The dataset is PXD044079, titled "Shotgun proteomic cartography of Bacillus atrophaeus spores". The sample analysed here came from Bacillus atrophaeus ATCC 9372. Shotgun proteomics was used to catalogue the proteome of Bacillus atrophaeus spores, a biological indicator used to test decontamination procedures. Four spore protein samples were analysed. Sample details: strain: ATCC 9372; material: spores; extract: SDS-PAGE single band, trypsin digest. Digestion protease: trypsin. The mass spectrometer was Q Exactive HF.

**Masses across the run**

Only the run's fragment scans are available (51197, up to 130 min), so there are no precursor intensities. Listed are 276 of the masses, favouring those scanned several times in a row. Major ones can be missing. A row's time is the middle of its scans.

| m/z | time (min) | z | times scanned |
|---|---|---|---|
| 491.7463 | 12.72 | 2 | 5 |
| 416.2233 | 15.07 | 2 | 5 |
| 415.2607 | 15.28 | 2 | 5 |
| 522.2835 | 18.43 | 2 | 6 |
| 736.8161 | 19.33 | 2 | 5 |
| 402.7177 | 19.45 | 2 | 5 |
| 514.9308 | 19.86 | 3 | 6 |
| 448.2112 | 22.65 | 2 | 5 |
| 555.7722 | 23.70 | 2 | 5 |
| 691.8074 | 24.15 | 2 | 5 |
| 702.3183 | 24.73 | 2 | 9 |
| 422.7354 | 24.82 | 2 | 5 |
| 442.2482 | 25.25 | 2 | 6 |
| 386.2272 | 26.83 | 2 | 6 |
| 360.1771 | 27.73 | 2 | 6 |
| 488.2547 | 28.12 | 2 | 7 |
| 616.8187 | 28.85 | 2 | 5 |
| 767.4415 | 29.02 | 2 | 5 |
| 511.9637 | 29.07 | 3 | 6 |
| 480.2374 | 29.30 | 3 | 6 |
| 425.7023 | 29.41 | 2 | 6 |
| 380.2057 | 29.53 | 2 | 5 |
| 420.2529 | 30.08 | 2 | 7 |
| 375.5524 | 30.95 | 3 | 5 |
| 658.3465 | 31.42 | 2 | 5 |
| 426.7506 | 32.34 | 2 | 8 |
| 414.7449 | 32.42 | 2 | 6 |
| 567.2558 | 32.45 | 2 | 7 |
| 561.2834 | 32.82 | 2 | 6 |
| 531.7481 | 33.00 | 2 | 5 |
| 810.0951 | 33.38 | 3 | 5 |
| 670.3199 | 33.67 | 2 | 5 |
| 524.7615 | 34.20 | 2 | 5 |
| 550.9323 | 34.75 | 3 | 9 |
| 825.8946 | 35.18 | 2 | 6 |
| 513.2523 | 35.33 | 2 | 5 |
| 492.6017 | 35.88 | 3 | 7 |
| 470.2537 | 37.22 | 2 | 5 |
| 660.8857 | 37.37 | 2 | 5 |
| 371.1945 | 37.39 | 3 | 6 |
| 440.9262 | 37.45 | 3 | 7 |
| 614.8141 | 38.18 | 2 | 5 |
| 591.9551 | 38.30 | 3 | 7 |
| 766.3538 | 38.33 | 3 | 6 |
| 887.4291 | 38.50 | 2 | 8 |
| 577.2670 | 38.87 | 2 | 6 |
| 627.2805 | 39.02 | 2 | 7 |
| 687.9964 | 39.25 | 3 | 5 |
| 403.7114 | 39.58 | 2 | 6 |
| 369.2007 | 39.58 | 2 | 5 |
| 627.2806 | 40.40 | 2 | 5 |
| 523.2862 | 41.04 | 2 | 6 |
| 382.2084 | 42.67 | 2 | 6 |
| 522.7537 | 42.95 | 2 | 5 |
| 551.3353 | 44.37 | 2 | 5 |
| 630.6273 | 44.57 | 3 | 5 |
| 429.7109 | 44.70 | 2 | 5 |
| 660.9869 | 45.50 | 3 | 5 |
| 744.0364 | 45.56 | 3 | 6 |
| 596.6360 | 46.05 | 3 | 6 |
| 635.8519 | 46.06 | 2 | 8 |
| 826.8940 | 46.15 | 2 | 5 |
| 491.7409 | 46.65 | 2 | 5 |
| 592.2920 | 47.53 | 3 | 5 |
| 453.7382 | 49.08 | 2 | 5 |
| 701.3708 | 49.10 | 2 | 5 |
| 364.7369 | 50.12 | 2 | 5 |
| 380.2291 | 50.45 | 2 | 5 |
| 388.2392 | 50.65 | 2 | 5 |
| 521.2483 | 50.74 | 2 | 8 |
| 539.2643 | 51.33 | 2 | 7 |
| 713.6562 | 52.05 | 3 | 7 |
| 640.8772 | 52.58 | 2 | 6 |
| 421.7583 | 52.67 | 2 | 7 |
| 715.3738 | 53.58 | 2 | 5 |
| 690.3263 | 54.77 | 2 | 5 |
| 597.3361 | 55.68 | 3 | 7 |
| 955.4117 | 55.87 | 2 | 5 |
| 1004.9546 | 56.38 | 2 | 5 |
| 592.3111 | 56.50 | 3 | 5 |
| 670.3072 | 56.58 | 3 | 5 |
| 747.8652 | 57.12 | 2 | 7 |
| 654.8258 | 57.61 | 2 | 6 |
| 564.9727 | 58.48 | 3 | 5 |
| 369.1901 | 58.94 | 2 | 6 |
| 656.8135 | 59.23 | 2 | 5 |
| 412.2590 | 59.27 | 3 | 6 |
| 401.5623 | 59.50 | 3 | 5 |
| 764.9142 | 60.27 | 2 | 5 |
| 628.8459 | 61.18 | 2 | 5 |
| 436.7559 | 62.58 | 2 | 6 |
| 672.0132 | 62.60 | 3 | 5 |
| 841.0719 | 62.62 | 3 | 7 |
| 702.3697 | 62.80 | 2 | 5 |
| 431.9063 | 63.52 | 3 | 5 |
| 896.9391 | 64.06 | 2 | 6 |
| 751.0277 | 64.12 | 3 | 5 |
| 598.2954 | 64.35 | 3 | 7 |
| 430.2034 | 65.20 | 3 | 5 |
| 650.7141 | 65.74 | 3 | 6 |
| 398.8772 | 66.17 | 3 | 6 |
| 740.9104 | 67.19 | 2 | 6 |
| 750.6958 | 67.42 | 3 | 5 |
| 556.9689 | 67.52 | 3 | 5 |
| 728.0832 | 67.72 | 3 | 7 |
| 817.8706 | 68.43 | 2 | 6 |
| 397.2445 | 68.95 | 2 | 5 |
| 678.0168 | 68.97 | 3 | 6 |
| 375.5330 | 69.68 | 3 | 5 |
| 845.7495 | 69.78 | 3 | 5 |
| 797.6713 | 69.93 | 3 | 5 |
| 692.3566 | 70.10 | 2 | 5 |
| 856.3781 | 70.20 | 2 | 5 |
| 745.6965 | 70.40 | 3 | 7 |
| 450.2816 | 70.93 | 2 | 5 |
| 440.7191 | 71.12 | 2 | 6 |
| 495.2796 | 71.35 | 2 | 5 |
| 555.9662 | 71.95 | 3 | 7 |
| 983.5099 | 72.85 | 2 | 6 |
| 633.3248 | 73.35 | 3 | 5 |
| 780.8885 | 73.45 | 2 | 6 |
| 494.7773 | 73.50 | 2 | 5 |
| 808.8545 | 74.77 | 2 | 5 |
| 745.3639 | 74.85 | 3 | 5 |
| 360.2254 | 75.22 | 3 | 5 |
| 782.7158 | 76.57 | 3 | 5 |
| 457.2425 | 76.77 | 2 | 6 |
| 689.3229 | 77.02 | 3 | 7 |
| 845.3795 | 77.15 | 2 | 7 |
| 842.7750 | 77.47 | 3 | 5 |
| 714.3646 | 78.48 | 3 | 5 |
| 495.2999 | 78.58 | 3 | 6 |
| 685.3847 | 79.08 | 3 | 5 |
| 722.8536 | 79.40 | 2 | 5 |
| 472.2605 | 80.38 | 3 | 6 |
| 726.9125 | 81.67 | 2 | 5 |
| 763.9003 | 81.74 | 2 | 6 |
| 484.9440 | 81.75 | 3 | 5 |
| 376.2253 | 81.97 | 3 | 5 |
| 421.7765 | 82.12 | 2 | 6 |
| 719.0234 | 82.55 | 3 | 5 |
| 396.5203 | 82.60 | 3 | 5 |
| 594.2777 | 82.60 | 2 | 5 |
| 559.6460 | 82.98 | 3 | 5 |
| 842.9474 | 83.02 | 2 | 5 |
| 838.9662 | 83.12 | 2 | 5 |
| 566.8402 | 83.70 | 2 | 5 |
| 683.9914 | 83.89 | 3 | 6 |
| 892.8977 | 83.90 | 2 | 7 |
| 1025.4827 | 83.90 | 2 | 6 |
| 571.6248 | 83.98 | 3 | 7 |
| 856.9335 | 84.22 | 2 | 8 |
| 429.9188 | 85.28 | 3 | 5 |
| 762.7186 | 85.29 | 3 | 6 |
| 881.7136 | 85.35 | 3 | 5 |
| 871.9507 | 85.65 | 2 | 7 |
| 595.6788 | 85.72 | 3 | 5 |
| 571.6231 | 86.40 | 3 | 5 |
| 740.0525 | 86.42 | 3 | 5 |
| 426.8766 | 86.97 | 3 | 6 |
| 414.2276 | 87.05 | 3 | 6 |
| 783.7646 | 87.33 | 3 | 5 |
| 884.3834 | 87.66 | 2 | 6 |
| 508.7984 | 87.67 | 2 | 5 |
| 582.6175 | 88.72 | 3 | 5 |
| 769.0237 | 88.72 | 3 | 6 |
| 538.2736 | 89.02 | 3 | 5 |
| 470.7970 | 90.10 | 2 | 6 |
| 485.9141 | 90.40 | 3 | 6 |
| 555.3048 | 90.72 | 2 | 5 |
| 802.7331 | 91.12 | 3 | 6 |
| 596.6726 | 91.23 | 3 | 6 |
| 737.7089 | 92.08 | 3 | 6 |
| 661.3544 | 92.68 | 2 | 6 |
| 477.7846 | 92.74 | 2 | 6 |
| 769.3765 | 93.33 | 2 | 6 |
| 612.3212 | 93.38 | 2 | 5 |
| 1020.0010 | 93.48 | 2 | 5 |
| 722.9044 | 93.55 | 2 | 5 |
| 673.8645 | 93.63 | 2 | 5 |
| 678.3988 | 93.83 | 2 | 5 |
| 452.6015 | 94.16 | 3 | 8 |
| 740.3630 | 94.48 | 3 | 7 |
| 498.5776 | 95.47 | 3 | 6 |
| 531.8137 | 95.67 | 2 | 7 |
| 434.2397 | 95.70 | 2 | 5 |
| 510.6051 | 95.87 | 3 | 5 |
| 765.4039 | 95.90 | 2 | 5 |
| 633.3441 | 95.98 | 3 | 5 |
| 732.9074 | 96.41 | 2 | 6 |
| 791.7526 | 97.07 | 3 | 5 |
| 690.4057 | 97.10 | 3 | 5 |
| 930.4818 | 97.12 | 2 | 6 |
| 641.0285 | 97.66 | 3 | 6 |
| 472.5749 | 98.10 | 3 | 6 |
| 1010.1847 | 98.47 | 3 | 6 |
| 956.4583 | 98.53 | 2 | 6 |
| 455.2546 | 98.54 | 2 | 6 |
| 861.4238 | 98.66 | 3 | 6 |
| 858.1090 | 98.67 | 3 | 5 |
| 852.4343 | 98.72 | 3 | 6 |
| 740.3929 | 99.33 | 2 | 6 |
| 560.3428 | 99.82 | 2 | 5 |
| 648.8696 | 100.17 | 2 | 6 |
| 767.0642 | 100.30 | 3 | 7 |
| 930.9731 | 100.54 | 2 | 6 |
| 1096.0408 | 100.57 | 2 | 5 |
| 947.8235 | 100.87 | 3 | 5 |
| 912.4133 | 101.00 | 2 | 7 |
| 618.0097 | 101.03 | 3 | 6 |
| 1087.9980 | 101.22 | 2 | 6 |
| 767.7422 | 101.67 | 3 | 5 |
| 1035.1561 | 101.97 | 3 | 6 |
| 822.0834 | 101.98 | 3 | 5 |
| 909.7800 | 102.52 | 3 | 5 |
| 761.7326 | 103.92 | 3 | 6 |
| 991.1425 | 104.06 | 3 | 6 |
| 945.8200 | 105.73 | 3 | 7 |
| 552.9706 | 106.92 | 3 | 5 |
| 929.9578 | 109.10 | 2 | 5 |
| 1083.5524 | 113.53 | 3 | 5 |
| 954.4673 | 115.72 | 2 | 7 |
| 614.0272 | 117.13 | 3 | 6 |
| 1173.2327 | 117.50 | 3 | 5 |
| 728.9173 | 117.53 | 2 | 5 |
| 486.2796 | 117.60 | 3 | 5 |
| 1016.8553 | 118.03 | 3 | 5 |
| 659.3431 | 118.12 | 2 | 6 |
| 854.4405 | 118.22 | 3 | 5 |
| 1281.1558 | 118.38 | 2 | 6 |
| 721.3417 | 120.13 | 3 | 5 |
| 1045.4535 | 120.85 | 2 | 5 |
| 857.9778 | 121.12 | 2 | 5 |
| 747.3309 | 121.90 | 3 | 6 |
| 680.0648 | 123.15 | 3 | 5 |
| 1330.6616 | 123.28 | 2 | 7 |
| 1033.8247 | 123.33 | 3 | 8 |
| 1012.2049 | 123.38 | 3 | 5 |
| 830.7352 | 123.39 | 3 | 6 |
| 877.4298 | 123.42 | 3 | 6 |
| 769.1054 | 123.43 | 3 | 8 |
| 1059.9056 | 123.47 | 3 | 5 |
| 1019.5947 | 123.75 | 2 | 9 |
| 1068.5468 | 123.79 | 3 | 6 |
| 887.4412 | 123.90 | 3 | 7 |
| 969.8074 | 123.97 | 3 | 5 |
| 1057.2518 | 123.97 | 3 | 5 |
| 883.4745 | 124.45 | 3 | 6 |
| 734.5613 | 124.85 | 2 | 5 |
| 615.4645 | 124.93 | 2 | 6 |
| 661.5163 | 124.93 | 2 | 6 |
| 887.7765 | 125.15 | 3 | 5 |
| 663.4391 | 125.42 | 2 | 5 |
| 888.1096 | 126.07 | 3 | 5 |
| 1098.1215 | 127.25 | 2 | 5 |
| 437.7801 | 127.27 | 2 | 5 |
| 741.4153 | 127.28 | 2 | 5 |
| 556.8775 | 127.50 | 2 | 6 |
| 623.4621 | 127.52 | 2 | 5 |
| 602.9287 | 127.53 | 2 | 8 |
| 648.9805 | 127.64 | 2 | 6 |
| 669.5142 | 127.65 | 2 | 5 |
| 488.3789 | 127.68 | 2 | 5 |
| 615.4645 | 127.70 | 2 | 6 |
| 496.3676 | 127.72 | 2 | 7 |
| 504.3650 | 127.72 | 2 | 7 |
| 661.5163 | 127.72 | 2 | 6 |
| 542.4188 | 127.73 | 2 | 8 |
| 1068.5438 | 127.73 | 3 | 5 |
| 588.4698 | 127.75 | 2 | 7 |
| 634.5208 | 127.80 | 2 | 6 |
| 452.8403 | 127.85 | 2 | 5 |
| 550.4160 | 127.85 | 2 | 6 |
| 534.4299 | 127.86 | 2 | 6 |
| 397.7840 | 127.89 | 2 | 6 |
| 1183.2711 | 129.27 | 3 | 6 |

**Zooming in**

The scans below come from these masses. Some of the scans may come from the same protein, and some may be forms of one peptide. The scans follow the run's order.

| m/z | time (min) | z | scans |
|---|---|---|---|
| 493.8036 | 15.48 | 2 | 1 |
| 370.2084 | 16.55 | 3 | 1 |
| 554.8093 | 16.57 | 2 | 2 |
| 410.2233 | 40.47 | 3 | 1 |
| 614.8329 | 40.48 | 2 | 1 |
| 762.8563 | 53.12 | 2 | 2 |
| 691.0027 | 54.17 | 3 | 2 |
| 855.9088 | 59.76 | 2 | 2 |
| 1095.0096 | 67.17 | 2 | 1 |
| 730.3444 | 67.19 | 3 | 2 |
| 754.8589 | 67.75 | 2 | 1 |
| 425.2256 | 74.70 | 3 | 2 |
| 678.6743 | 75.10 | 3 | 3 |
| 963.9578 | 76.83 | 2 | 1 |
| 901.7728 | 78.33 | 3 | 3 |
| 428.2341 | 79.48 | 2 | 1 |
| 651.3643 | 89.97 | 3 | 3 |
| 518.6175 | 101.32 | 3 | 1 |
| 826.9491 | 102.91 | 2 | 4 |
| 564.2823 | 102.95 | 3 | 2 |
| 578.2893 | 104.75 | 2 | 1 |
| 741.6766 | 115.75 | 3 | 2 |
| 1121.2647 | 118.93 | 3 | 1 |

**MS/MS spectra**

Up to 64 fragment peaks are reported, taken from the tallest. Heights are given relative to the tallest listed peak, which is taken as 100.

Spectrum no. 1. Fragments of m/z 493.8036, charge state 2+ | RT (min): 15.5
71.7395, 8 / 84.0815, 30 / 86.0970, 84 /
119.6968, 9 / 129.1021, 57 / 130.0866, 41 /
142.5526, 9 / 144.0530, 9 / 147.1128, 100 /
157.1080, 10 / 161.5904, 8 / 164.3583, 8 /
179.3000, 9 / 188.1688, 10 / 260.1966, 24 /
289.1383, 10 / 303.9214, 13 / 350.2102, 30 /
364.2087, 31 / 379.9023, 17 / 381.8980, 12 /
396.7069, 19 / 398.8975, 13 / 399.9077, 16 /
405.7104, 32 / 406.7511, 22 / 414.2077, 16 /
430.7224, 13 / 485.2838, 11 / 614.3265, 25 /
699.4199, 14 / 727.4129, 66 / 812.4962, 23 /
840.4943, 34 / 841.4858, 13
Explained peaks: y1 +K 147.1128 | y2 +I 260.1966 | b4 485.2838 | b5 +E 614.3265 | b6 +L 727.4129 | b6^2 364.2087 | b7 +I 840.4943 | y1-H2O 129.1021 | y1-NH3 130.0866 | y7-H2O^2 406.7511 | a6 699.4199 | a7 812.4962 | immonium K-NH3 84.0815 | immonium L/I 86.0970
Leading candidate: RKAEELIK
Match probability: 99%
Could also be: none close

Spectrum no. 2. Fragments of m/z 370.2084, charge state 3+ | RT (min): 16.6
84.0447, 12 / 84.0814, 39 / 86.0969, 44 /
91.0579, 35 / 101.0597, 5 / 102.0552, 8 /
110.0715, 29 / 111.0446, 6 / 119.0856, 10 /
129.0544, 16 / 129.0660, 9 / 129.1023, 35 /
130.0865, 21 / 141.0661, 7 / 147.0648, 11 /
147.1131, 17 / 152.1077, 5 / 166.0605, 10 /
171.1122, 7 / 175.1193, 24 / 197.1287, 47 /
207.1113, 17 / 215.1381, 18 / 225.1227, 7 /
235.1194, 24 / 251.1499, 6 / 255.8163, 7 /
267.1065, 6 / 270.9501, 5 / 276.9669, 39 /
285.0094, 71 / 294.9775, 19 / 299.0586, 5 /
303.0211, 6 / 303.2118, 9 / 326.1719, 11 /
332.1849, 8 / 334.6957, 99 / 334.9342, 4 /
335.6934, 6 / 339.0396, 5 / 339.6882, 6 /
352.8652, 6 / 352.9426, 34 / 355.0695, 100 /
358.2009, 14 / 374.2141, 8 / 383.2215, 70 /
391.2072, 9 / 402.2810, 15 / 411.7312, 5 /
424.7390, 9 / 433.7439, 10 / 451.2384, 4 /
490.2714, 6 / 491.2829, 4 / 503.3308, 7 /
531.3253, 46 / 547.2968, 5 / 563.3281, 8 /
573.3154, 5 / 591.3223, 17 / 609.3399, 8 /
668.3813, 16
Explained peaks: y1 +R 175.1193 | y2 +K 303.2118 | y2^2 152.1077 | y3 +V 402.2810 | y4 +E 531.3253 | y5 +H 668.3813 | y5^2 334.6957 | y6^2 +P 383.2215 | y6^3 255.8163 | y7^2 +T 433.7439 | y6-H2O^2 374.2141 | y7-H2O^2 424.7390 | b2-H2O 225.1227 | b3-H2O 326.1719 | a1 102.0552 | a2 215.1381 | internal-PHEVK 591.3223 | immonium E-H2O 84.0447 | immonium K-NH3 84.0814 | immonium L/I 86.0969 | immonium H 110.0715
Leading candidate: ELTPHEVKR
Match probability: 99%
Could also be: none close

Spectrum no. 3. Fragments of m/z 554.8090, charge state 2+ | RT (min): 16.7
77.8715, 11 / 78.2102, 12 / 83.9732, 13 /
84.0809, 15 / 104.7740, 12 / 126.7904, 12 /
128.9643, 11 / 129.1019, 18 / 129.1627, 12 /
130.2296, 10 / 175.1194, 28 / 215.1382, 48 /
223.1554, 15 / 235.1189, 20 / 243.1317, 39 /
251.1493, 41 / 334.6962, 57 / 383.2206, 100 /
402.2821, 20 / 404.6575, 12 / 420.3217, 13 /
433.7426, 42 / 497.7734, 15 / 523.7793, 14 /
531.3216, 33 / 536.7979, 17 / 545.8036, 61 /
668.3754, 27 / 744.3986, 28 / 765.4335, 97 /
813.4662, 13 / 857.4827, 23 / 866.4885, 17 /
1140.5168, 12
Same neutral mass as scan 2, in a different charge state and at about the same time. Shared peaks include that scan's y1, y3, y4, y5, y5^2, y6^2 and y7^2.
Explained peaks: y1 +R 175.1194 | y3 +VK 402.2821 | y4 +E 531.3216 | y5 +H 668.3754 | y5^2 334.6962 | y6 +P 765.4335 | y6^2 383.2206 | y7 +T 866.4885 | y7^2 433.7426 | b2 +EL 243.1317 | a2 215.1382 | precursor-H2O^2 545.8036 | internal-PH 235.1189 | immonium K-NH3 84.0809
Leading candidate: ELTPHEVKR
Match probability: 99%
Could also be: none close

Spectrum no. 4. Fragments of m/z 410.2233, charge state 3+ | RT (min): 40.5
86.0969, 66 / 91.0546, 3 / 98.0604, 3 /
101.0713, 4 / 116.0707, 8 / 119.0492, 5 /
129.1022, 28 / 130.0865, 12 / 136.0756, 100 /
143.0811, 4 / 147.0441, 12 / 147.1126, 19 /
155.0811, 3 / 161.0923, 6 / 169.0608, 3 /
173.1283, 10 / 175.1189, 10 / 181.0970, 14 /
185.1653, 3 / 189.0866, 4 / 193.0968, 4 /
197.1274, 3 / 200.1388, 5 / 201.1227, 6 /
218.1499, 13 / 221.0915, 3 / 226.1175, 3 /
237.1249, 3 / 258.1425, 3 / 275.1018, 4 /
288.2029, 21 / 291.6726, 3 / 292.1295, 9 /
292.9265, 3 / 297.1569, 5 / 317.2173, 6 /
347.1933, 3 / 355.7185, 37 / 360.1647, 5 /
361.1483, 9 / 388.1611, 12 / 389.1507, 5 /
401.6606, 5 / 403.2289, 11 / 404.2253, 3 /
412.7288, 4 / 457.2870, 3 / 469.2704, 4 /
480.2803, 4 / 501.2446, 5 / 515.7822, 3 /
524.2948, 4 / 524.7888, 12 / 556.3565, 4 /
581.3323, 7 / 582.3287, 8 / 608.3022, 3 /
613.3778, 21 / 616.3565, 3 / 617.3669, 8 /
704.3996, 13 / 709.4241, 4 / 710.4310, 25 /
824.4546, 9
Explained peaks: y1 +K 147.1126 | y2 +A 218.1499 | y3 +V 317.2173 | y4 +Y 480.2803 | y5 +T 581.3323 | y6 +K 709.4241 | y7 +D 824.4546 | y7^2 412.7288 | y8^2 +I 469.2704 | b2 +YQ 292.1295 | y1-H2O 129.1022 | y1-NH3 130.0865 | y2-H2O 200.1388 | y2-NH3 201.1227 | y9-H2O^2 524.2948 | y9-NH3^2 524.7888 | b2-NH3 275.1018 | immonium L/I 86.0969 | immonium Q 101.0713 | immonium Y 136.0756
Leading candidate: YQIDKTYVAK
Match probability: 99%
Could also be: none close

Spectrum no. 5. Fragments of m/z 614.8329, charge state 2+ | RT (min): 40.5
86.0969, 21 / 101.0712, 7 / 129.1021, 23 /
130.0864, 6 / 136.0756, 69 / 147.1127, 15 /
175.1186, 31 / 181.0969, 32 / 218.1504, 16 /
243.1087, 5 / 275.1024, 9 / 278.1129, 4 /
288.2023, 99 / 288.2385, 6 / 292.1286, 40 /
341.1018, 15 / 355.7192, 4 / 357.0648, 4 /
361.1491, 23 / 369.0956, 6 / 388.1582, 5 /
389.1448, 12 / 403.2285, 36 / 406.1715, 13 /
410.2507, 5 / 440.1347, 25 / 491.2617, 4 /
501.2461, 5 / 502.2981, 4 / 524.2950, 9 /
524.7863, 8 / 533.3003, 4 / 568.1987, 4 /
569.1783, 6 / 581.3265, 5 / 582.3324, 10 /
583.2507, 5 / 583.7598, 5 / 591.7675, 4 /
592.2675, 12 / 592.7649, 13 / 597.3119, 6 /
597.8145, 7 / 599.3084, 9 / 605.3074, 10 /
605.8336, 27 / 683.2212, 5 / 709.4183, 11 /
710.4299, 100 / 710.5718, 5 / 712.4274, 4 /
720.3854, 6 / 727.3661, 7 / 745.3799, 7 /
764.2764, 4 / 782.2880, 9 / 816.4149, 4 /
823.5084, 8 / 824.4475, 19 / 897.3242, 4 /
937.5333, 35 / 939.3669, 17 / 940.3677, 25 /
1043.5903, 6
Same neutral mass as scan 4, at another charge and at about the same time. Shared peaks include scan 4's b2, y1, y2, y5, y6 and y7.
Explained peaks: y1 +K 147.1127 | y2 +A 218.1504 | y5 +TYV 581.3265 | y6 +K 709.4183 | y7 +D 824.4475 | y8 +I 937.5333 | y9^2 +Q 533.3003 | b2 +YQ 292.1286 | y1-H2O 129.1021 | y1-NH3 130.0864 | y9-H2O^2 524.2950 | y9-NH3^2 524.7863 | b2-NH3 275.1024 | precursor-H2O^2 605.8336 | immonium L/I 86.0969 | immonium Q 101.0712 | immonium Y 136.0756
Leading candidate: YQIDKTYVAK
Match probability: 99%
Could also be: none close
Probable second peptide in the scan: QGGYIPGVRPGK (2+), giving b3 243.1087 | b4 406.1715 | y7 710.4299 | y8 823.5084 | y10 1043.5903

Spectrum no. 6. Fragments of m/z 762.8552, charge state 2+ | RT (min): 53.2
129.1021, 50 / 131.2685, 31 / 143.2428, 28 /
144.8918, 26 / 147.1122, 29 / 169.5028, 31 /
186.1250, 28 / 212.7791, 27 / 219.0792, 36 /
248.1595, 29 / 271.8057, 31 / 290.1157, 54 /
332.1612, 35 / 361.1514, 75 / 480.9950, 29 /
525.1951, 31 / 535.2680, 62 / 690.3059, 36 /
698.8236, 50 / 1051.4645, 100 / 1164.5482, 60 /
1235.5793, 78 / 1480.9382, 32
Explained peaks: y1 +K 147.1122 | y2 +T 248.1595 | y5 +ATD 535.2680 | y9 1051.4645 | y10 +L 1164.5482 | y11 +A 1235.5793 | b3 +AAM(ox) 290.1157 | b4 +A 361.1514 | y1-H2O 129.1021 | internal-AM(ox) 219.0792 | internal-M(ox)AL 332.1612
Leading candidate: AAM(ox)ALNC(cam)EIATDTK
Match probability: 90%
Could also be: none close

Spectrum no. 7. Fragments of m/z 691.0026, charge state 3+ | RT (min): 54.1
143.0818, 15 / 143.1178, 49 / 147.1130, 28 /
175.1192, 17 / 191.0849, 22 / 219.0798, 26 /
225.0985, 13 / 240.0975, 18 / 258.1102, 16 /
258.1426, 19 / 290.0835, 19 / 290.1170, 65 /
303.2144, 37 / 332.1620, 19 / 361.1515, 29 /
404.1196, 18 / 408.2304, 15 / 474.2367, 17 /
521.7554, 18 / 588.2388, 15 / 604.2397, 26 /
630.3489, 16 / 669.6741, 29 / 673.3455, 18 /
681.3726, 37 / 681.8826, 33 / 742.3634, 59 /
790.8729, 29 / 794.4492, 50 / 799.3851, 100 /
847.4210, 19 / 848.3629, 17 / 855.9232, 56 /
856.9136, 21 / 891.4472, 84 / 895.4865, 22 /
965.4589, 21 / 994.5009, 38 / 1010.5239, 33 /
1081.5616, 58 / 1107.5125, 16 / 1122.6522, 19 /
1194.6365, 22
Relative to scan 6, this peptide measures about 546.29 Da heavier. The peaks in common include scan 6's b3, b4 and y1. Moved by the same mass: that scan's y2 to 794.4492 (y6 here), y5 to 1081.5616 (y9 here).
Explained peaks: y1 +K 147.1130 | y2 +R 303.2144 | y6 794.4492 | y8 +TD 1010.5239 | y9 +A 1081.5616 | y10 +I 1194.6365 | y12^2 +C(cam)E 742.3634 | y13^2 +N 799.3851 | y14^2 +L 855.9232 | y15^2 +A 891.4472 | b2 +AA 143.0818 | b3 +M(ox) 290.1170 | b4 +A 361.1515 | b5 +L 474.2367 | y13-NH3^2 790.8729 | y14-NH3^2 847.4210 | precursor-CH4SO^3 669.6741 | internal-AM(ox)-CO 191.0849 | internal-AM(ox) 219.0798 | internal-M(ox)AL 332.1620 | internal-NC(cam)E 404.1196
Leading candidate: AAM(ox)ALNC(cam)EIATDTKFDRK
Match probability: 99%
Could also be: none close

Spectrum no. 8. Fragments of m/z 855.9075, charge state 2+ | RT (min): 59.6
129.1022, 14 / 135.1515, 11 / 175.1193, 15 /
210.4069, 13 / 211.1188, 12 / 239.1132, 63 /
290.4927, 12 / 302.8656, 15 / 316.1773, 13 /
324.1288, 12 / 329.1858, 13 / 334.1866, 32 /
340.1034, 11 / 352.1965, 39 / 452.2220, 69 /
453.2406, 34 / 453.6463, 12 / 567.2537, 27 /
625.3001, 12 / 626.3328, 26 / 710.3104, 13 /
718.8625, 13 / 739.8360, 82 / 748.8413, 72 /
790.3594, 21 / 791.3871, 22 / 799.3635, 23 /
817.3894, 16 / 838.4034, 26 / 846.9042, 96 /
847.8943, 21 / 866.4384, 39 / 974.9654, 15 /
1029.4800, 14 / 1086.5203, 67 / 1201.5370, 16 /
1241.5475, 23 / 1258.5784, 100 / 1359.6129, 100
Explained peaks: y1 +R 175.1193 | y3 +YN 452.2220 | y4 +D 567.2537 | y7 +SLV 866.4384 | y8 +Y 1029.4800 | y9 +G 1086.5203 | y10 +D 1201.5370 | y11 +G 1258.5784 | y12 +T 1359.6129 | y13^2 +H 748.8413 | y14^2 +T 799.3635 | b3 +LTH 352.1965 | b4 +T 453.2406 | b6 +GD 625.3001 | y11-NH3 1241.5475 | y13-H2O^2 739.8360 | y14-H2O^2 790.3594 | b3-H2O 334.1866 | precursor-H2O^2 846.9042 | internal-TH-CO 211.1188 | internal-TH 239.1132
Leading candidate: LTHTGDGYSLVDYNR
Match probability: 99%
Could also be: none close

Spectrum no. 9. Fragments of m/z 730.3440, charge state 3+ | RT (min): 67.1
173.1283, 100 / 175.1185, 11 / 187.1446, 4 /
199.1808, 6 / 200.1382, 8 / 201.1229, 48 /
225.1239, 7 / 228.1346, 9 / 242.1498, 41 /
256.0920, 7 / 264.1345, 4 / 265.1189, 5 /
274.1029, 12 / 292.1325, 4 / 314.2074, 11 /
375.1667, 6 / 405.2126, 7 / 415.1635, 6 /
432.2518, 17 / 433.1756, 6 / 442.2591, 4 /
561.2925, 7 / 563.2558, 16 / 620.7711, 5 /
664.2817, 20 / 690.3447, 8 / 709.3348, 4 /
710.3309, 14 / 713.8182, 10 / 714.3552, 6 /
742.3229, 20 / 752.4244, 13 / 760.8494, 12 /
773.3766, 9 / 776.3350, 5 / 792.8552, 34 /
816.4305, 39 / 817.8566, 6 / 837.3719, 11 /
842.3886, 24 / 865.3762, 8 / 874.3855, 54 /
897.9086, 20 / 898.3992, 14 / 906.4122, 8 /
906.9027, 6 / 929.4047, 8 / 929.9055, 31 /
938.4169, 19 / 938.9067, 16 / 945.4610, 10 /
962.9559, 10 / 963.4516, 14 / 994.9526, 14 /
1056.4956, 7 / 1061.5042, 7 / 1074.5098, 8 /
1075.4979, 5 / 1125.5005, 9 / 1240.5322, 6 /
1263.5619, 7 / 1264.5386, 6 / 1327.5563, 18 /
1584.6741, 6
Explained peaks: y1 +R 175.1185 | y4 +GSL 432.2518 | y5 +E 561.2925 | y6 +E 690.3447 | y7 +M(ox) 837.3719 | y9 +C(cam)K 1125.5005 | y9^2 563.2558 | y10 +D 1240.5322 | y10^2 620.7711 | y11 +S 1327.5563 | y11^2 664.2817 | y12^2 +V 713.8182 | y13^2 +G 742.3229 | y14 +T 1584.6741 | y14^2 792.8552 | y15^2 +Y 874.3855 | y16^2 +Q 938.4169 | y17^2 +I 994.9526 | b2 +SI 201.1229 | b3 +I 314.2074 | b4 +Q 442.2591 | y7-CH4SO 773.3766 | y9-CH4SO 1061.5042 | y11-CH4SO 1263.5619 | y13-CH4SO^2 710.3309 | y14-CH4SO^2 760.8494 | y15-CH4SO^2 842.3886 | y15-H2O^2 865.3762 | y16-CH4SO^2 906.4122 | y16-H2O^2 929.4047 | y16-NH3^2 929.9055 | y17-CH4SO^2 962.9559 | a2 173.1283 | internal-IQ 242.1498 | internal-EGS-H2O 256.0920 | internal-YT 265.1189 | internal-EGS 274.1029 | internal-IQY 405.2126 | y17-CH4SO^2 13C 963.4516
Leading candidate: SIIQYTGVSDC(cam)KM(ox)EEGSLR
Match probability: 99%
Could also be: none close

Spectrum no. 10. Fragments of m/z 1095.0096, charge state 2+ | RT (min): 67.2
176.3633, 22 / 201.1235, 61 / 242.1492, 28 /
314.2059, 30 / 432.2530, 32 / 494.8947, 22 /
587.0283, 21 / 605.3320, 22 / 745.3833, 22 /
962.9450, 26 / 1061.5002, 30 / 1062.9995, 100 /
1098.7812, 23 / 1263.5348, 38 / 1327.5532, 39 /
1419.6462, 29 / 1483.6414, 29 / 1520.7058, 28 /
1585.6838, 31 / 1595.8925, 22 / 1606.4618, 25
Same neutral mass as scan 9, at another charge and at about the same time. Recurring here: scan 9's b2, b3, y4 and y11.
Explained peaks: y4 432.2530 | y11 1327.5532 | y13 +GV 1483.6414 | b2 +SI 201.1235 | b3 +I 314.2059 | b5 +QY 605.3320 | y9-CH4SO 1061.5002 | y13-CH4SO 1419.6462 | b7-H2O 745.3833
Leading candidate: SIIQYTGVSDC(cam)KM(ox)EEGSLR
Match probability: 90%
Could also be: none close

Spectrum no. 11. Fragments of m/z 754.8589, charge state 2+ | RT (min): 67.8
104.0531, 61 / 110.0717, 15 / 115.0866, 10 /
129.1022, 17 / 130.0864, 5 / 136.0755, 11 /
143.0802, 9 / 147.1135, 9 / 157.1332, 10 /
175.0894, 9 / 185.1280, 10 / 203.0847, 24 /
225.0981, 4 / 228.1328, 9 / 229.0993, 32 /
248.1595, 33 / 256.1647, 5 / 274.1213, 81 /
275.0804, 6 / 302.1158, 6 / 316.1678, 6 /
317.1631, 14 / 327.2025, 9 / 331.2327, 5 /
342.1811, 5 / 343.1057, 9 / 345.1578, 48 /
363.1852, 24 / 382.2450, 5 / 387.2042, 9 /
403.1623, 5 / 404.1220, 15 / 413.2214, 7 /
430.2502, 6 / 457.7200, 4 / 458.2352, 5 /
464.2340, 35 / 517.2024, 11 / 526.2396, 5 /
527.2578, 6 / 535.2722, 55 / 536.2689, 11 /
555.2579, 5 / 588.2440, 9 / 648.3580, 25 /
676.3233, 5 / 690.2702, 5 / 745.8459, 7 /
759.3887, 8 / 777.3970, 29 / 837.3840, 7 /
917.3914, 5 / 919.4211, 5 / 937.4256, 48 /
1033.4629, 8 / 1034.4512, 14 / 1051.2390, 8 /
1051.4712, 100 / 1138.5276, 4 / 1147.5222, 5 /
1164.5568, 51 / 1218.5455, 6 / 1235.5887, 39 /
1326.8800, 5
Against scan 6, the neutral mass is about 15.99 Da lighter. Shared peaks include scan 6's y1, y2, y5, y9, y10 and y11. Moved by the same mass: that scan's b3 to 274.1213, b4 to 345.1578.
Explained peaks: y1 +K 147.1135 | y2 +T 248.1595 | y3 +D 363.1852 | y4 +T 464.2340 | y5 +A 535.2722 | y6 +I 648.3580 | y7 +E 777.3970 | y8 +C(cam) 937.4256 | y9 +N 1051.4712 | y9^2 526.2396 | y10 +L 1164.5568 | y11 +A 1235.5887 | b2 +AA 143.0802 | b3 +M 274.1213 | b4 +A 345.1578 | y1-H2O 129.1022 | y1-NH3 130.0864 | y7-H2O 759.3887 | y8-H2O 919.4211 | y9-H2O 1033.4629 | y9-NH3 1034.4512 | y10-NH3 1147.5222 | b6-NH3 555.2579 | a2 115.0866 | a4 317.1631 | precursor-H2O^2 745.8459 | internal-AL-CO 157.1332 | internal-AM-CO 175.0894 | internal-AL 185.1280 | internal-AM 203.0847 | internal-LN 228.1328 | internal-NC(cam) 275.0804 | internal-MAL 316.1678 | internal-AMAL 387.2042 | internal-C(cam)EI 403.1623 | internal-NC(cam)E 404.1220 | internal-LNC(cam)E 517.2024 | immonium M 104.0531
Leading candidate: AAMALNC(cam)EIATDTK
Match probability: 99%
Could also be: none close

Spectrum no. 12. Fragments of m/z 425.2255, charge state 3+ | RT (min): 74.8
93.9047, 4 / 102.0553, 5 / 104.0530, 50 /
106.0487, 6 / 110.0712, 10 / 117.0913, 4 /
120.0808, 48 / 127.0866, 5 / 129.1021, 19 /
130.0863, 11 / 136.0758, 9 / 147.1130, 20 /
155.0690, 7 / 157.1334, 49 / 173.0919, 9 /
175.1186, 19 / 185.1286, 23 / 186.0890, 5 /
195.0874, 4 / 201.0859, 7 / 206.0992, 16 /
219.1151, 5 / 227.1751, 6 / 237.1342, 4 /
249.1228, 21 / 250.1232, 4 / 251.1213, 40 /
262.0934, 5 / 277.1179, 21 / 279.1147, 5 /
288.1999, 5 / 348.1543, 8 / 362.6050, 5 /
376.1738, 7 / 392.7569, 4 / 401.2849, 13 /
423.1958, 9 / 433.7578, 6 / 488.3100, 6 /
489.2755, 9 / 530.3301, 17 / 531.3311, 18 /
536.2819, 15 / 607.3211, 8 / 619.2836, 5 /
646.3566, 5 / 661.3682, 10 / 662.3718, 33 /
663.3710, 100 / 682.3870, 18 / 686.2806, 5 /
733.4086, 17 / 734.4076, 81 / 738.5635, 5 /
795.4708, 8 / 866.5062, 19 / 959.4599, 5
Explained peaks: y1 +K 147.1130 | y4 +EVL 488.3100 | y6 +GH 682.3870 | y7 +I 795.4708 | y8 +A 866.5062 | y8^2 433.7578 | b2 +MF 279.1147 | y1-H2O 129.1021 | y1-NH3 130.0863 | y9-H2O^2 489.2755 | a2 251.1213 | internal-FEA 348.1543 | internal-GHEV 423.1958 | immonium E 102.0553 | immonium M 104.0530 | immonium H 110.0712 | immonium F 120.0808
Leading candidate: MFEAIGHEVLK
Match probability: 99%
Could also be: none close

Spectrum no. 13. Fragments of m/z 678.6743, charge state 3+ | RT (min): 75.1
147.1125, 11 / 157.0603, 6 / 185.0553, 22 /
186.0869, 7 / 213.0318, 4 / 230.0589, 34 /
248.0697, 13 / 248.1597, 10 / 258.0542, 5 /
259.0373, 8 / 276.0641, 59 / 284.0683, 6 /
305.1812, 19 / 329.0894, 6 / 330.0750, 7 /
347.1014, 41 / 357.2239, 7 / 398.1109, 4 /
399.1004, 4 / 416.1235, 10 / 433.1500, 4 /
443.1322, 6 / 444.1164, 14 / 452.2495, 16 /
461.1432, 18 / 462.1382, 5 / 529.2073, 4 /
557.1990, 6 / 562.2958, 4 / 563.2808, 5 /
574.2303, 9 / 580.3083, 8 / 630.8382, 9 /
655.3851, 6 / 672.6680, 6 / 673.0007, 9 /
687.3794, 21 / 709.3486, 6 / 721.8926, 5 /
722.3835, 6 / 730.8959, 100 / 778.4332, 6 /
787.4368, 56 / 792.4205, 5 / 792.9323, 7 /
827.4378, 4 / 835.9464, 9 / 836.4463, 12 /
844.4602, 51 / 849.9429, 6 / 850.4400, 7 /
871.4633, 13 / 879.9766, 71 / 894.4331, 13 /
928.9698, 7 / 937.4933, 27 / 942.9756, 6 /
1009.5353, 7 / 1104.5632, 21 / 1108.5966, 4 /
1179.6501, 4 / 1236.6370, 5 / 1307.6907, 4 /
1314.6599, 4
Explained peaks: y1 +K 147.1125 | y2 +T 248.1597 | y3 +G 305.1812 | y4 +F 452.2495 | y5 +Q 580.3083 | y6 +E 709.3486 | y8 +GQ 894.4331 | y10 +PI 1104.5632 | y11^2 +R 630.8382 | y12^2 +L 687.3794 | y13^2 +S 730.8959 | y14^2 +I 787.4368 | y15^2 +N 844.4602 | y16^2 +A 879.9766 | y17^2 +D 937.4933 | b2 +C(cam)D 276.0641 | b3 +A 347.1014 | b4 +N 461.1432 | b5 +I 574.2303 | y5-H2O 562.2958 | y5-NH3 563.2808 | y13-H2O^2 721.8926 | y13-NH3^2 722.3835 | y14-H2O^2 778.4332 | y15-NH3^2 835.9464 | y16-NH3^2 871.4633 | y17-NH3^2 928.9698 | b2-H2O 258.0542 | b3-H2O 329.0894 | b4-H2O 443.1322 | b4-NH3 444.1164 | b5-NH3 557.1990 | a2 248.0697 | a4 433.1500 | precursor-H2O^3 672.6680 | precursor-NH3^3 673.0007 | internal-AN 186.0869 | internal-SLR 357.2239 | y15-NH3^2 13C 836.4463
Leading candidate: C(cam)DANISLRPIGQEQFGTK
Match probability: 99%
Could also be: none close

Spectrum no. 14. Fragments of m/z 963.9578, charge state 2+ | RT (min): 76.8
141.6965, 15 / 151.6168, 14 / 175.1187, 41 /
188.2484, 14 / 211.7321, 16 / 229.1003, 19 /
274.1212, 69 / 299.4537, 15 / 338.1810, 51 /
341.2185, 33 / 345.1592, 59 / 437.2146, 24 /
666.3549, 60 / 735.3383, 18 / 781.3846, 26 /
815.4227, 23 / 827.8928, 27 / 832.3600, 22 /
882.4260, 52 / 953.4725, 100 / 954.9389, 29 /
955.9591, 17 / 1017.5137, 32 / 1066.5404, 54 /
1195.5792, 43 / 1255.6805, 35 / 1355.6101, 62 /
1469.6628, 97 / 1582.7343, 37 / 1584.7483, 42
Compared with scan 11, the neutral mass is about 418.20 Da heavier. Recurring here: that scan's b3 and b4. Moved by the same mass: scan 11's y2 to 666.3549 (y5 here), y3 to 781.3846 (y6 here), y4 to 882.4260 (y7 here), y5 to 953.4725 (y8 here), y6 to 1066.5404 (y9 here).
Explained peaks: y1 +R 175.1187 | y3 +FD 437.2146 | y5 +TK 666.3549 | y6 +D 781.3846 | y7 +T 882.4260 | y8 +A 953.4725 | y9 +I 1066.5404 | y10 +E 1195.5792 | y11 +C(cam) 1355.6101 | y12 +N 1469.6628 | y12^2 735.3383 | y13 +L 1582.7343 | b3 +AAM 274.1212 | b4 +A 345.1592 | precursor-H2O^2 954.9389
Leading candidate: AAMALNC(cam)EIATDTKFDR
Match probability: 99%
Could also be: none close

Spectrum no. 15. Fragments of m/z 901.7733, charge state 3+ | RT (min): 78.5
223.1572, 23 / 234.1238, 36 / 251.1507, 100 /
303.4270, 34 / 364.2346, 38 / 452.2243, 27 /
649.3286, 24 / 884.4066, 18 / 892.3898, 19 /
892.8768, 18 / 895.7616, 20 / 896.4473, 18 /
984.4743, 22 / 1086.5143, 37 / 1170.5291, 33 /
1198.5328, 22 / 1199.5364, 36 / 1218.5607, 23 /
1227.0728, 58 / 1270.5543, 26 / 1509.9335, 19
Explained peaks: y3 +YNR 452.2243 | y9 1086.5143 | y21^2 1170.5291 | y22^2 +L 1227.0728 | b2 +LH 251.1507 | b3 +L 364.2346 | y22-NH3^2 1218.5607 | a2 223.1572 | precursor-H2O^3 895.7616
Leading candidate: LHLEEDAGKLTHTGDGYSLVDYNR
Match probability: 60%
Could also be: none of these, probability 40%

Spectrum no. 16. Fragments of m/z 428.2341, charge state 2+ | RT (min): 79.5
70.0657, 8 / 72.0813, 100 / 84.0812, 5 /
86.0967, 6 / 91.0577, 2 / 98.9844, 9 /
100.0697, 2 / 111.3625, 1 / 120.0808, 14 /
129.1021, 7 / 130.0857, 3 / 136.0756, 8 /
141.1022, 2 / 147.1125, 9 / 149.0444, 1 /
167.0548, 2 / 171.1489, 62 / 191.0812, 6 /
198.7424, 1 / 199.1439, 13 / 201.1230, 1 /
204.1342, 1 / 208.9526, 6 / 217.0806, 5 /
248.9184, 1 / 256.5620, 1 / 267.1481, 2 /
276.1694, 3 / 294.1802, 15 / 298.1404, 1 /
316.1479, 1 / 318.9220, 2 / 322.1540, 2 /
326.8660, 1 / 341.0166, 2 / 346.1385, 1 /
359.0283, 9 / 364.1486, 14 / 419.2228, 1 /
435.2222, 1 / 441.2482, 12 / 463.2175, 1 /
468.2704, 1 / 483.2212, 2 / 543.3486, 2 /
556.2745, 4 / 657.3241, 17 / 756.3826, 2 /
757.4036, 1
Explained peaks: y1 +K 147.1125 | y2 +F 294.1802 | y3 +F 441.2482 | y4 +D 556.2745 | y5 +T 657.3241 | b2 +VV 199.1439 | y1-H2O 129.1021 | y1-NH3 130.0857 | y2-H2O 276.1694 | a2 171.1489 | precursor-H2O^2 419.2228 | internal-VT 201.1230 | internal-TD 217.0806 | internal-VTD-H2O 298.1404 | internal-VTD 316.1479 | internal-TDF-H2O 346.1385 | internal-TDF 364.1486 | internal-VTDF 463.2175 | immonium V 72.0813 | immonium K-NH3 84.0812 | immonium F 120.0808
Leading candidate: VVTDFFK
Match probability: 99%
Could also be: none close

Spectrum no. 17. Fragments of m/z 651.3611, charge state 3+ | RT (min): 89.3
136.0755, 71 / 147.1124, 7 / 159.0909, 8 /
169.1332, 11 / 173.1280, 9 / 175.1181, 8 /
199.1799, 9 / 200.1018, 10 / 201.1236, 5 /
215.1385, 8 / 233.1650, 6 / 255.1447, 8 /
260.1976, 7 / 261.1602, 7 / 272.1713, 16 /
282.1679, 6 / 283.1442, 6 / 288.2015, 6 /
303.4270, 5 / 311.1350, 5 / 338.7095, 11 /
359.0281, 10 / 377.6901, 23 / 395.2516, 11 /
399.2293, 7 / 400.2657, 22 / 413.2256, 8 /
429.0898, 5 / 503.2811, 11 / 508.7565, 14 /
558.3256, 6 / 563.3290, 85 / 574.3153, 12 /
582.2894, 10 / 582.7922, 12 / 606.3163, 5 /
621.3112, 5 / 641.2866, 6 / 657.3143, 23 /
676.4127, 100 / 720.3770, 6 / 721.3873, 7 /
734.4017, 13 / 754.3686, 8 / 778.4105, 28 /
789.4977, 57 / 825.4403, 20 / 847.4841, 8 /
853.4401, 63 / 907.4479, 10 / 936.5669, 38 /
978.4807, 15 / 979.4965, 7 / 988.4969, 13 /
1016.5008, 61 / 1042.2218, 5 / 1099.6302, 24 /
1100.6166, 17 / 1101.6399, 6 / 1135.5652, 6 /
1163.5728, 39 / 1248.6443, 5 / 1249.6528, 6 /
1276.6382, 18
Explained peaks: y1 +R 175.1181 | y2 +P 272.1713 | y3 +K 400.2657 | y4 +Y 563.3290 | y4^2 282.1679 | y5 +L 676.4127 | y5^2 338.7095 | y6 +L 789.4977 | y6^2 395.2516 | y7 +F 936.5669 | y8 +Y 1099.6302 | b3 +IER 399.2293 | b5 +EE 657.3143 | b6 +P 754.3686 | b6^2 377.6901 | b7 +V 853.4401 | b8 +Y 1016.5008 | b8^2 508.7565 | b9 +F 1163.5728 | b9^2 582.2894 | y2-NH3 255.1447 | a2 215.1385 | a7 825.4403 | internal-FL-CO 233.1650 | internal-FL 261.1602 | immonium Y 136.0755 | b9^2 13C 582.7922
Leading candidate: IEREEPVYFLLYKPR
Match probability: 99%
Could also be: none close

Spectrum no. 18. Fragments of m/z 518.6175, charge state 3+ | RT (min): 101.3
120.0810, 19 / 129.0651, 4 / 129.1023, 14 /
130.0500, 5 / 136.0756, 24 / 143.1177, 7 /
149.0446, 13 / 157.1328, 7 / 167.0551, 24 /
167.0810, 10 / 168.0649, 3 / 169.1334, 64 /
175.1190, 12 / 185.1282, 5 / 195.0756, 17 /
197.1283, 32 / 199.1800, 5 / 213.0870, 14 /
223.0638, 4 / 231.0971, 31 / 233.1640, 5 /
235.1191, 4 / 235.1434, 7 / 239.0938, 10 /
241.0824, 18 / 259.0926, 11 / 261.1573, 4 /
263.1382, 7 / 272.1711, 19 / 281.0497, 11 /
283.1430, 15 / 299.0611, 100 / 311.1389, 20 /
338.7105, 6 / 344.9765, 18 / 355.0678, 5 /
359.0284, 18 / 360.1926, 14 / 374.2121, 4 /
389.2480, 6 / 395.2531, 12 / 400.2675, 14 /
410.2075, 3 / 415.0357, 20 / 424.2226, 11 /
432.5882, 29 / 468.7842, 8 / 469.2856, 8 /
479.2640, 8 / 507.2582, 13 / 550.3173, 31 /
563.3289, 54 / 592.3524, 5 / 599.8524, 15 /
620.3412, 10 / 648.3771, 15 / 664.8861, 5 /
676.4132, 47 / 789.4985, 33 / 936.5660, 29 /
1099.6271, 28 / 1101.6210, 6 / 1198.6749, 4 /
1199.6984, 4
Compared with scan 17, this peptide measures about 398.23 Da lighter. Shared peaks include that scan's y3, y4, y5, y5^2, y6, y6^2, y7 and y8.
Explained peaks: y1 +R 175.1190 | y2 +P 272.1711 | y3 +K 400.2675 | y4 +Y 563.3289 | y5 +L 676.4132 | y5^2 338.7105 | y6 +L 789.4985 | y6^2 395.2531 | y7 +F 936.5660 | y7^2 468.7842 | y8 +Y 1099.6271 | y8^2 550.3173 | y9^2 +V 599.8524 | y10^2 +P 648.3771 | y10^3 432.5882 | b2 +EE 259.0926 | b2-H2O 241.0824 | a2 231.0971 | internal-PV-CO 169.1334 | internal-PV 197.1283 | internal-FL-CO 233.1640 | internal-VY-CO 235.1434 | internal-FL 261.1573 | internal-VY 263.1382 | internal-YF-CO 283.1430 | internal-YF 311.1389 | internal-PVY 360.1926 | internal-VYF 410.2075 | internal-YFL 424.2226 | internal-PVYF 507.2582 | internal-PVYFL 620.3412 | immonium F 120.0810 | immonium Y 136.0756 | y7^2 13C 469.2856
Leading candidate: EEPVYFLLYKPR
Match probability: 99%
Could also be: none close

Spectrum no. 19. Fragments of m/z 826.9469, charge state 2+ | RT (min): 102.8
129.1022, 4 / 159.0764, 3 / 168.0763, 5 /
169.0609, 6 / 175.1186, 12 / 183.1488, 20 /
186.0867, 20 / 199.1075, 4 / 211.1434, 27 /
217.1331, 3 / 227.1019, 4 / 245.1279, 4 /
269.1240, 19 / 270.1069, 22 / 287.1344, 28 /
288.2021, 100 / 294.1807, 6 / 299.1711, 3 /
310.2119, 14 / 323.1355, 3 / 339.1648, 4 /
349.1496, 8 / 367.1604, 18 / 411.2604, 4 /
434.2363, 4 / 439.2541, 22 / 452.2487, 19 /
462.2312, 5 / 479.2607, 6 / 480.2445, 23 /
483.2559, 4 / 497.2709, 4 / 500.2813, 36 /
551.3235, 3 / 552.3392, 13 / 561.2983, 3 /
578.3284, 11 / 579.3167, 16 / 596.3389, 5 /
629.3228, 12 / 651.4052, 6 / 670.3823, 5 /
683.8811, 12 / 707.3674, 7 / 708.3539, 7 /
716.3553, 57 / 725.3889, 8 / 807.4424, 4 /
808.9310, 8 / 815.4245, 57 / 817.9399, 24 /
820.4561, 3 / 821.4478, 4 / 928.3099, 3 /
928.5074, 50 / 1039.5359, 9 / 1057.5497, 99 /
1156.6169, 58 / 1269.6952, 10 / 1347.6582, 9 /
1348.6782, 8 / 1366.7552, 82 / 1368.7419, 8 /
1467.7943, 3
Explained peaks: y1 +R 175.1186 | y2 +I 288.2021 | y4 +PD 500.2813 | y5 +E 629.3228 | y6 +S 716.3553 | y7 +V 815.4245 | y8 +I 928.5074 | y9 +E 1057.5497 | y10 +V 1156.6169 | y11 +L 1269.6952 | y12 +P 1366.7552 | y12^2 683.8811 | y13 +T 1467.7943 | b2 +QG 186.0867 | b3 +T 287.1344 | b5 +PL 497.2709 | b6 +V 596.3389 | y4-NH3 483.2559 | y9-H2O 1039.5359 | b2-H2O 168.0763 | b2-NH3 169.0609 | b3-H2O 269.1240 | b3-NH3 270.1069 | b4-NH3 367.1604 | b5-H2O 479.2607 | b5-NH3 480.2445 | b6-H2O 578.3284 | b6-NH3 579.3167 | b7-H2O 707.3674 | b7-NH3 708.3539 | b8-H2O 820.4561 | precursor-H2O^2 817.9399 | internal-GT 159.0764 | internal-PL-CO 183.1488 | internal-TP 199.1075 | internal-PL 211.1434 | internal-EP 227.1019 | internal-PLV 310.2119 | internal-TPLV 411.2604 | internal-PLVE 439.2541 | internal-PLVEI 552.3392 | internal-PLVEIV 651.4052
Leading candidate: QGTPLVEIVSEPDIR
Match probability: 99%
Could also be: none close

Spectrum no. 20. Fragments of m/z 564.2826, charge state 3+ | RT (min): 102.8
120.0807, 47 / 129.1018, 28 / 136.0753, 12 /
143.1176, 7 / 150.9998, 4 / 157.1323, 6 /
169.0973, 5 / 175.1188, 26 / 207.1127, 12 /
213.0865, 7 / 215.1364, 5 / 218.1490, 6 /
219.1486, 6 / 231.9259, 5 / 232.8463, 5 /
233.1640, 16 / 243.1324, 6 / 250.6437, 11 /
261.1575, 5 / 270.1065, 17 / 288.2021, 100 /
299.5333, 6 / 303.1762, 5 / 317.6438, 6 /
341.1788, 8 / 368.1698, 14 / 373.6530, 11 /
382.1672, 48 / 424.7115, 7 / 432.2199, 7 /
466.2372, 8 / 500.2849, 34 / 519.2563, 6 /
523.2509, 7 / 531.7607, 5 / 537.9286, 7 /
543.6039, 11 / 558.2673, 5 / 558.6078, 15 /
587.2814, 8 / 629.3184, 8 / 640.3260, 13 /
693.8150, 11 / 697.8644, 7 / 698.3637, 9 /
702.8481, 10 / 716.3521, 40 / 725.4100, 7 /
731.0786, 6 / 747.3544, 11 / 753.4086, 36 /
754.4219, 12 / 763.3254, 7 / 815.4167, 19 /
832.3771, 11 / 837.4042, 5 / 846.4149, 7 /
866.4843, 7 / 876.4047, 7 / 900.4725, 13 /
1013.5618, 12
Compared with scan 19, this peptide measures about 37.95 Da heavier. Shared peaks include that scan's y1, y2, y4, y5, y6 and y7. Shifted by that mass, divided by the ion's charge: that scan's y12^2 to 702.8481.
Explained peaks: y1 +R 175.1188 | y2 +I 288.2021 | y4 +PD 500.2849 | y4^2 250.6437 | y5 +E 629.3184 | y6 +S 716.3521 | y7 +V 815.4167 | y12^2 702.8481 | b7 763.3254 | b8 +I 876.4047 | b3-NH3 270.1065 | precursor-H2O^3 558.2673 | precursor-NH3^3 558.6078
Leading candidate: QGTPLVEIVSEPDIR with a calcium ion in place of two protons (+37.947 Da) (unlocalised)
Match probability: 90%
Could also be: none close

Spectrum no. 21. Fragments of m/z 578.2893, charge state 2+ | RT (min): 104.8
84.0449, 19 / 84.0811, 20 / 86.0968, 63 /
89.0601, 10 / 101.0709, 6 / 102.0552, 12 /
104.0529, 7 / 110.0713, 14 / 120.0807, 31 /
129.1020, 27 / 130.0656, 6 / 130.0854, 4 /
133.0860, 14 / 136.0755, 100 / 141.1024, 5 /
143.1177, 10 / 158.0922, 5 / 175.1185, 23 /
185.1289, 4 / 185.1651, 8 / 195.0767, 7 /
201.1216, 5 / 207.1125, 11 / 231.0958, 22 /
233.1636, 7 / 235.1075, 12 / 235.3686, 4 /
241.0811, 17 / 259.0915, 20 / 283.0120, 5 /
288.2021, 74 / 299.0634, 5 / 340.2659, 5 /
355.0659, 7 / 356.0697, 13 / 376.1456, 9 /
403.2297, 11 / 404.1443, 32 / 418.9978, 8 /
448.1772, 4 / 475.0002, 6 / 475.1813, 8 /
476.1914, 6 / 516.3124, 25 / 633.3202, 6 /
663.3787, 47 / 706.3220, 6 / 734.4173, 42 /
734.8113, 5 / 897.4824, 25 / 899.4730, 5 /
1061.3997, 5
Explained peaks: y1 +R 175.1185 | y2 +L 288.2021 | y3 +D 403.2297 | y4 +L 516.3124 | y5 +F 663.3787 | y6 +A 734.4173 | y7 +Y 897.4824 | b2 +EE 259.0915 | y1-NH3 158.0922 | b2-H2O 241.0811 | b3-H2O 404.1443 | b4-H2O 475.1813 | a1 102.0552 | a2 231.0958 | internal-YA-CO 207.1125 | internal-YA 235.1075 | immonium E-H2O 84.0449 | immonium L/I 86.0968 | immonium F 120.0807 | immonium Y 136.0755
Leading candidate: EEYAFLDLR
Match probability: 99%
Could also be: none close

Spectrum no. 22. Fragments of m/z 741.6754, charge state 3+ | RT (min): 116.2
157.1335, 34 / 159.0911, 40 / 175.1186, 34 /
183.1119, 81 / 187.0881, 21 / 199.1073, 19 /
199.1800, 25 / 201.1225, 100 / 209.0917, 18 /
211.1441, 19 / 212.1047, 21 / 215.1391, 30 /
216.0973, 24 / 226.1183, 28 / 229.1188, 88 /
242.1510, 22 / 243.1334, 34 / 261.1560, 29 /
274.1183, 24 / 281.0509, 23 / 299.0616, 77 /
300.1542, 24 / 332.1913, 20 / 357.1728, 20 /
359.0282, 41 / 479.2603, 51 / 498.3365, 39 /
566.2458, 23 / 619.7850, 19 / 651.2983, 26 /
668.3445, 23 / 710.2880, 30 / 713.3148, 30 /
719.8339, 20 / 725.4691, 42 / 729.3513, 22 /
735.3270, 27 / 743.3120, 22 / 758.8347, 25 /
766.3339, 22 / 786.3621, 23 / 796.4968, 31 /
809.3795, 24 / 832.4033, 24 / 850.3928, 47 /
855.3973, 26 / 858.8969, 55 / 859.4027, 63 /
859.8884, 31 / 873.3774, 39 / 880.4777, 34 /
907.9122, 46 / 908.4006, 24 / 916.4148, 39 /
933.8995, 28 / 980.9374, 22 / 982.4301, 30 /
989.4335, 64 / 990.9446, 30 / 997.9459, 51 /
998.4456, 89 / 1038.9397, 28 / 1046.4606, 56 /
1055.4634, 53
Explained peaks: y2 +NK 261.1560 | y3 +A 332.1913 | y4 +F 479.2603 | y6 +GD 651.2983 | y7 +D 766.3339 | y17^2 916.4148 | y18^2 +Y 997.9459 | y19^2 +D 1055.4634 | b2 +LD 229.1188 | y17-NH3^2 907.9122 | y18-NH3^2 989.4335 | y19-H2O^2 1046.4606 | a2 201.1225 | y18^2 13C 998.4456
Leading candidate: LDYDTSGLLLLTNDGDFANK + a calcium ion in place of two protons (+37.947 Da) (site open)
Match probability: 40%
Could also be: none of these, probability 60%

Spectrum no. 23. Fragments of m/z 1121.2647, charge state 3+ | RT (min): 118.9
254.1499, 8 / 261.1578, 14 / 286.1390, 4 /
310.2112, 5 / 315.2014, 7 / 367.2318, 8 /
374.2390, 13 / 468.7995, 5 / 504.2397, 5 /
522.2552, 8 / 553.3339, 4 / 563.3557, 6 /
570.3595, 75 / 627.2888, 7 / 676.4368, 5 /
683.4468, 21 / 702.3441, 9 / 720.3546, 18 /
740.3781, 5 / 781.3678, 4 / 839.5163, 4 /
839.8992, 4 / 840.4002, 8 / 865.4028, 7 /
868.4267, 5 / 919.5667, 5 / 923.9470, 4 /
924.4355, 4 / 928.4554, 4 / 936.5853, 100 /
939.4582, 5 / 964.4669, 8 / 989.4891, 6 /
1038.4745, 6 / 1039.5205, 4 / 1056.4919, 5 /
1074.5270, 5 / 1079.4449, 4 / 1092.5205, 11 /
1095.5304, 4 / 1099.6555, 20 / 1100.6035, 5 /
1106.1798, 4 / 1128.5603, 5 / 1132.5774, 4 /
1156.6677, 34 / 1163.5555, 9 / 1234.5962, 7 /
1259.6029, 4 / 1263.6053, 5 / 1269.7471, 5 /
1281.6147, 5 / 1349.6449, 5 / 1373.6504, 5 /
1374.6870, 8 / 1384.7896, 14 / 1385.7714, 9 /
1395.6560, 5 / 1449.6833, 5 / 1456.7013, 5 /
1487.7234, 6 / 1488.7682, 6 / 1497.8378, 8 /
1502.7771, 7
Explained peaks: y3 +LNK 374.2390 | y5 +PV 570.3595 | y6 +L 683.4468 | y9 +PGV 936.5853 | y9^2 468.7995 | y10 +Y 1099.6555 | y11 +G 1156.6677 | y12 +L 1269.7471 | y13 +D 1384.7896 | y14 +I 1497.8378 | b2 +IF 261.1578 | b5 +SSS 522.2552 | b7 +PT 720.3546 | b9 +PF 964.4669 | b11 +GA 1092.5205 | b12 +A 1163.5555 | b13 +A 1234.5962 | b15 +NT 1449.6833 | y5-NH3 553.3339 | y9-NH3 919.5667 | b5-H2O 504.2397 | b7-H2O 702.3441 | b11-H2O 1074.5270 | internal-PGV 254.1499 | internal-SPT 286.1390 | internal-VLP 310.2112 | internal-PGVL 367.2318 | internal-PGVLPV 563.3557
Leading candidate: IFSSSPTPFGAAANTQTSVIDLGYPGVLPVLNK
Match probability: 99%
Could also be: none close

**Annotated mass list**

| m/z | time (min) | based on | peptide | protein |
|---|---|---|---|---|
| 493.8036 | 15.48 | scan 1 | RKAEELIK | Pseudouridine synthase (A0ABN3ZA07) |
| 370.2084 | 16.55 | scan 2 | ELTPHEVKR | Pseudouridine synthase (A0ABN3ZA07) |
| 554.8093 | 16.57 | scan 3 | ELTPHEVKR | Pseudouridine synthase (A0ABN3ZA07) |
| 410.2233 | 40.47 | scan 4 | YQIDKTYVAK | Pseudouridine synthase (A0ABN3ZA07) |
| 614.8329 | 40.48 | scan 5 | YQIDKTYVAK | Pseudouridine synthase (A0ABN3ZA07) |
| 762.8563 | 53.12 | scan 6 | AAM(ox)ALNC(cam)EIATDTK | gatB |
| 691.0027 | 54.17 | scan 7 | AAM(ox)ALNC(cam)EIATDTKFDRK | gatB |
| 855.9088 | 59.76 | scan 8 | LTHTGDGYSLVDYNR | gatB |
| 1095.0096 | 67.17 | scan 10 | SIIQYTGVSDC(cam)KM(ox)EEGSLR | gatB |
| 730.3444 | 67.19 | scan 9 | SIIQYTGVSDC(cam)KM(ox)EEGSLR | gatB |
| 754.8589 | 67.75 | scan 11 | AAMALNC(cam)EIATDTK | gatB |
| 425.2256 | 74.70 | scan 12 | MFEAIGHEVLK | Pseudouridine synthase (A0ABN3ZA07) |
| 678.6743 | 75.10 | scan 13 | C(cam)DANISLRPIGQEQFGTK | gatB |
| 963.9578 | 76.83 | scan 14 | AAMALNC(cam)EIATDTKFDR | gatB |
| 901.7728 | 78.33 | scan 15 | LHLEEDAGKLTHTGDGYSLVDYNR (uncertain) | gatB, if the peptide is right |
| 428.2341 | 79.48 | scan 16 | VVTDFFK | Pseudouridine synthase (A0ABN3ZA07) |
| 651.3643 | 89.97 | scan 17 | IEREEPVYFLLYKPR | Pseudouridine synthase (A0ABN3ZA07) |
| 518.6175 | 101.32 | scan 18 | EEPVYFLLYKPR | Pseudouridine synthase (A0ABN3ZA07) |
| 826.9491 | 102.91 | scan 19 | QGTPLVEIVSEPDIR | gatB |
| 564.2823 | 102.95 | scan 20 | QGTPLVEIVSEPDIR plus a calcium ion in place of two protons (+37.947 Da), site not determined | gatB |
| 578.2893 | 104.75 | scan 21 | EEYAFLDLR | Pseudouridine synthase (A0ABN3ZA07) |
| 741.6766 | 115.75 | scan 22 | LDYDTSGLLLLTNDGDFANK plus a calcium ion in place of two protons (+37.947 Da), site not determined (only a guess) | Pseudouridine synthase (A0ABN3ZA07), if the peptide is right |
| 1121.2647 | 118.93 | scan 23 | IFSSSPTPFGAAANTQTSVIDLGYPGVLPVLNK | gatB |

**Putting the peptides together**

- Scans 1, 2, 3, 4, 5, 12, 16, 17, 18 and 21: 8 peptides of Pseudouridine synthase (BATR1942_09460, A0ABN3ZA07). These scans cover residues 17-24, 55-69, 83-89, 126-135, 193-203, 207-215 and 224-232 of its 244 residues. Scan 22 may belong here too.
- Scans 6, 7, 8, 9, 10, 11, 13, 14, 19, 20 and 23: 8 peptides of Aspartyl/glutamyl-tRNA(Asn/Gln) amidotransferase subunit B (gatB, A0ABM5LTF7). These scans cover residues 21-53, 62-79, 130-159 and 173-209 of its 476 residues. Scan 15 may belong here too.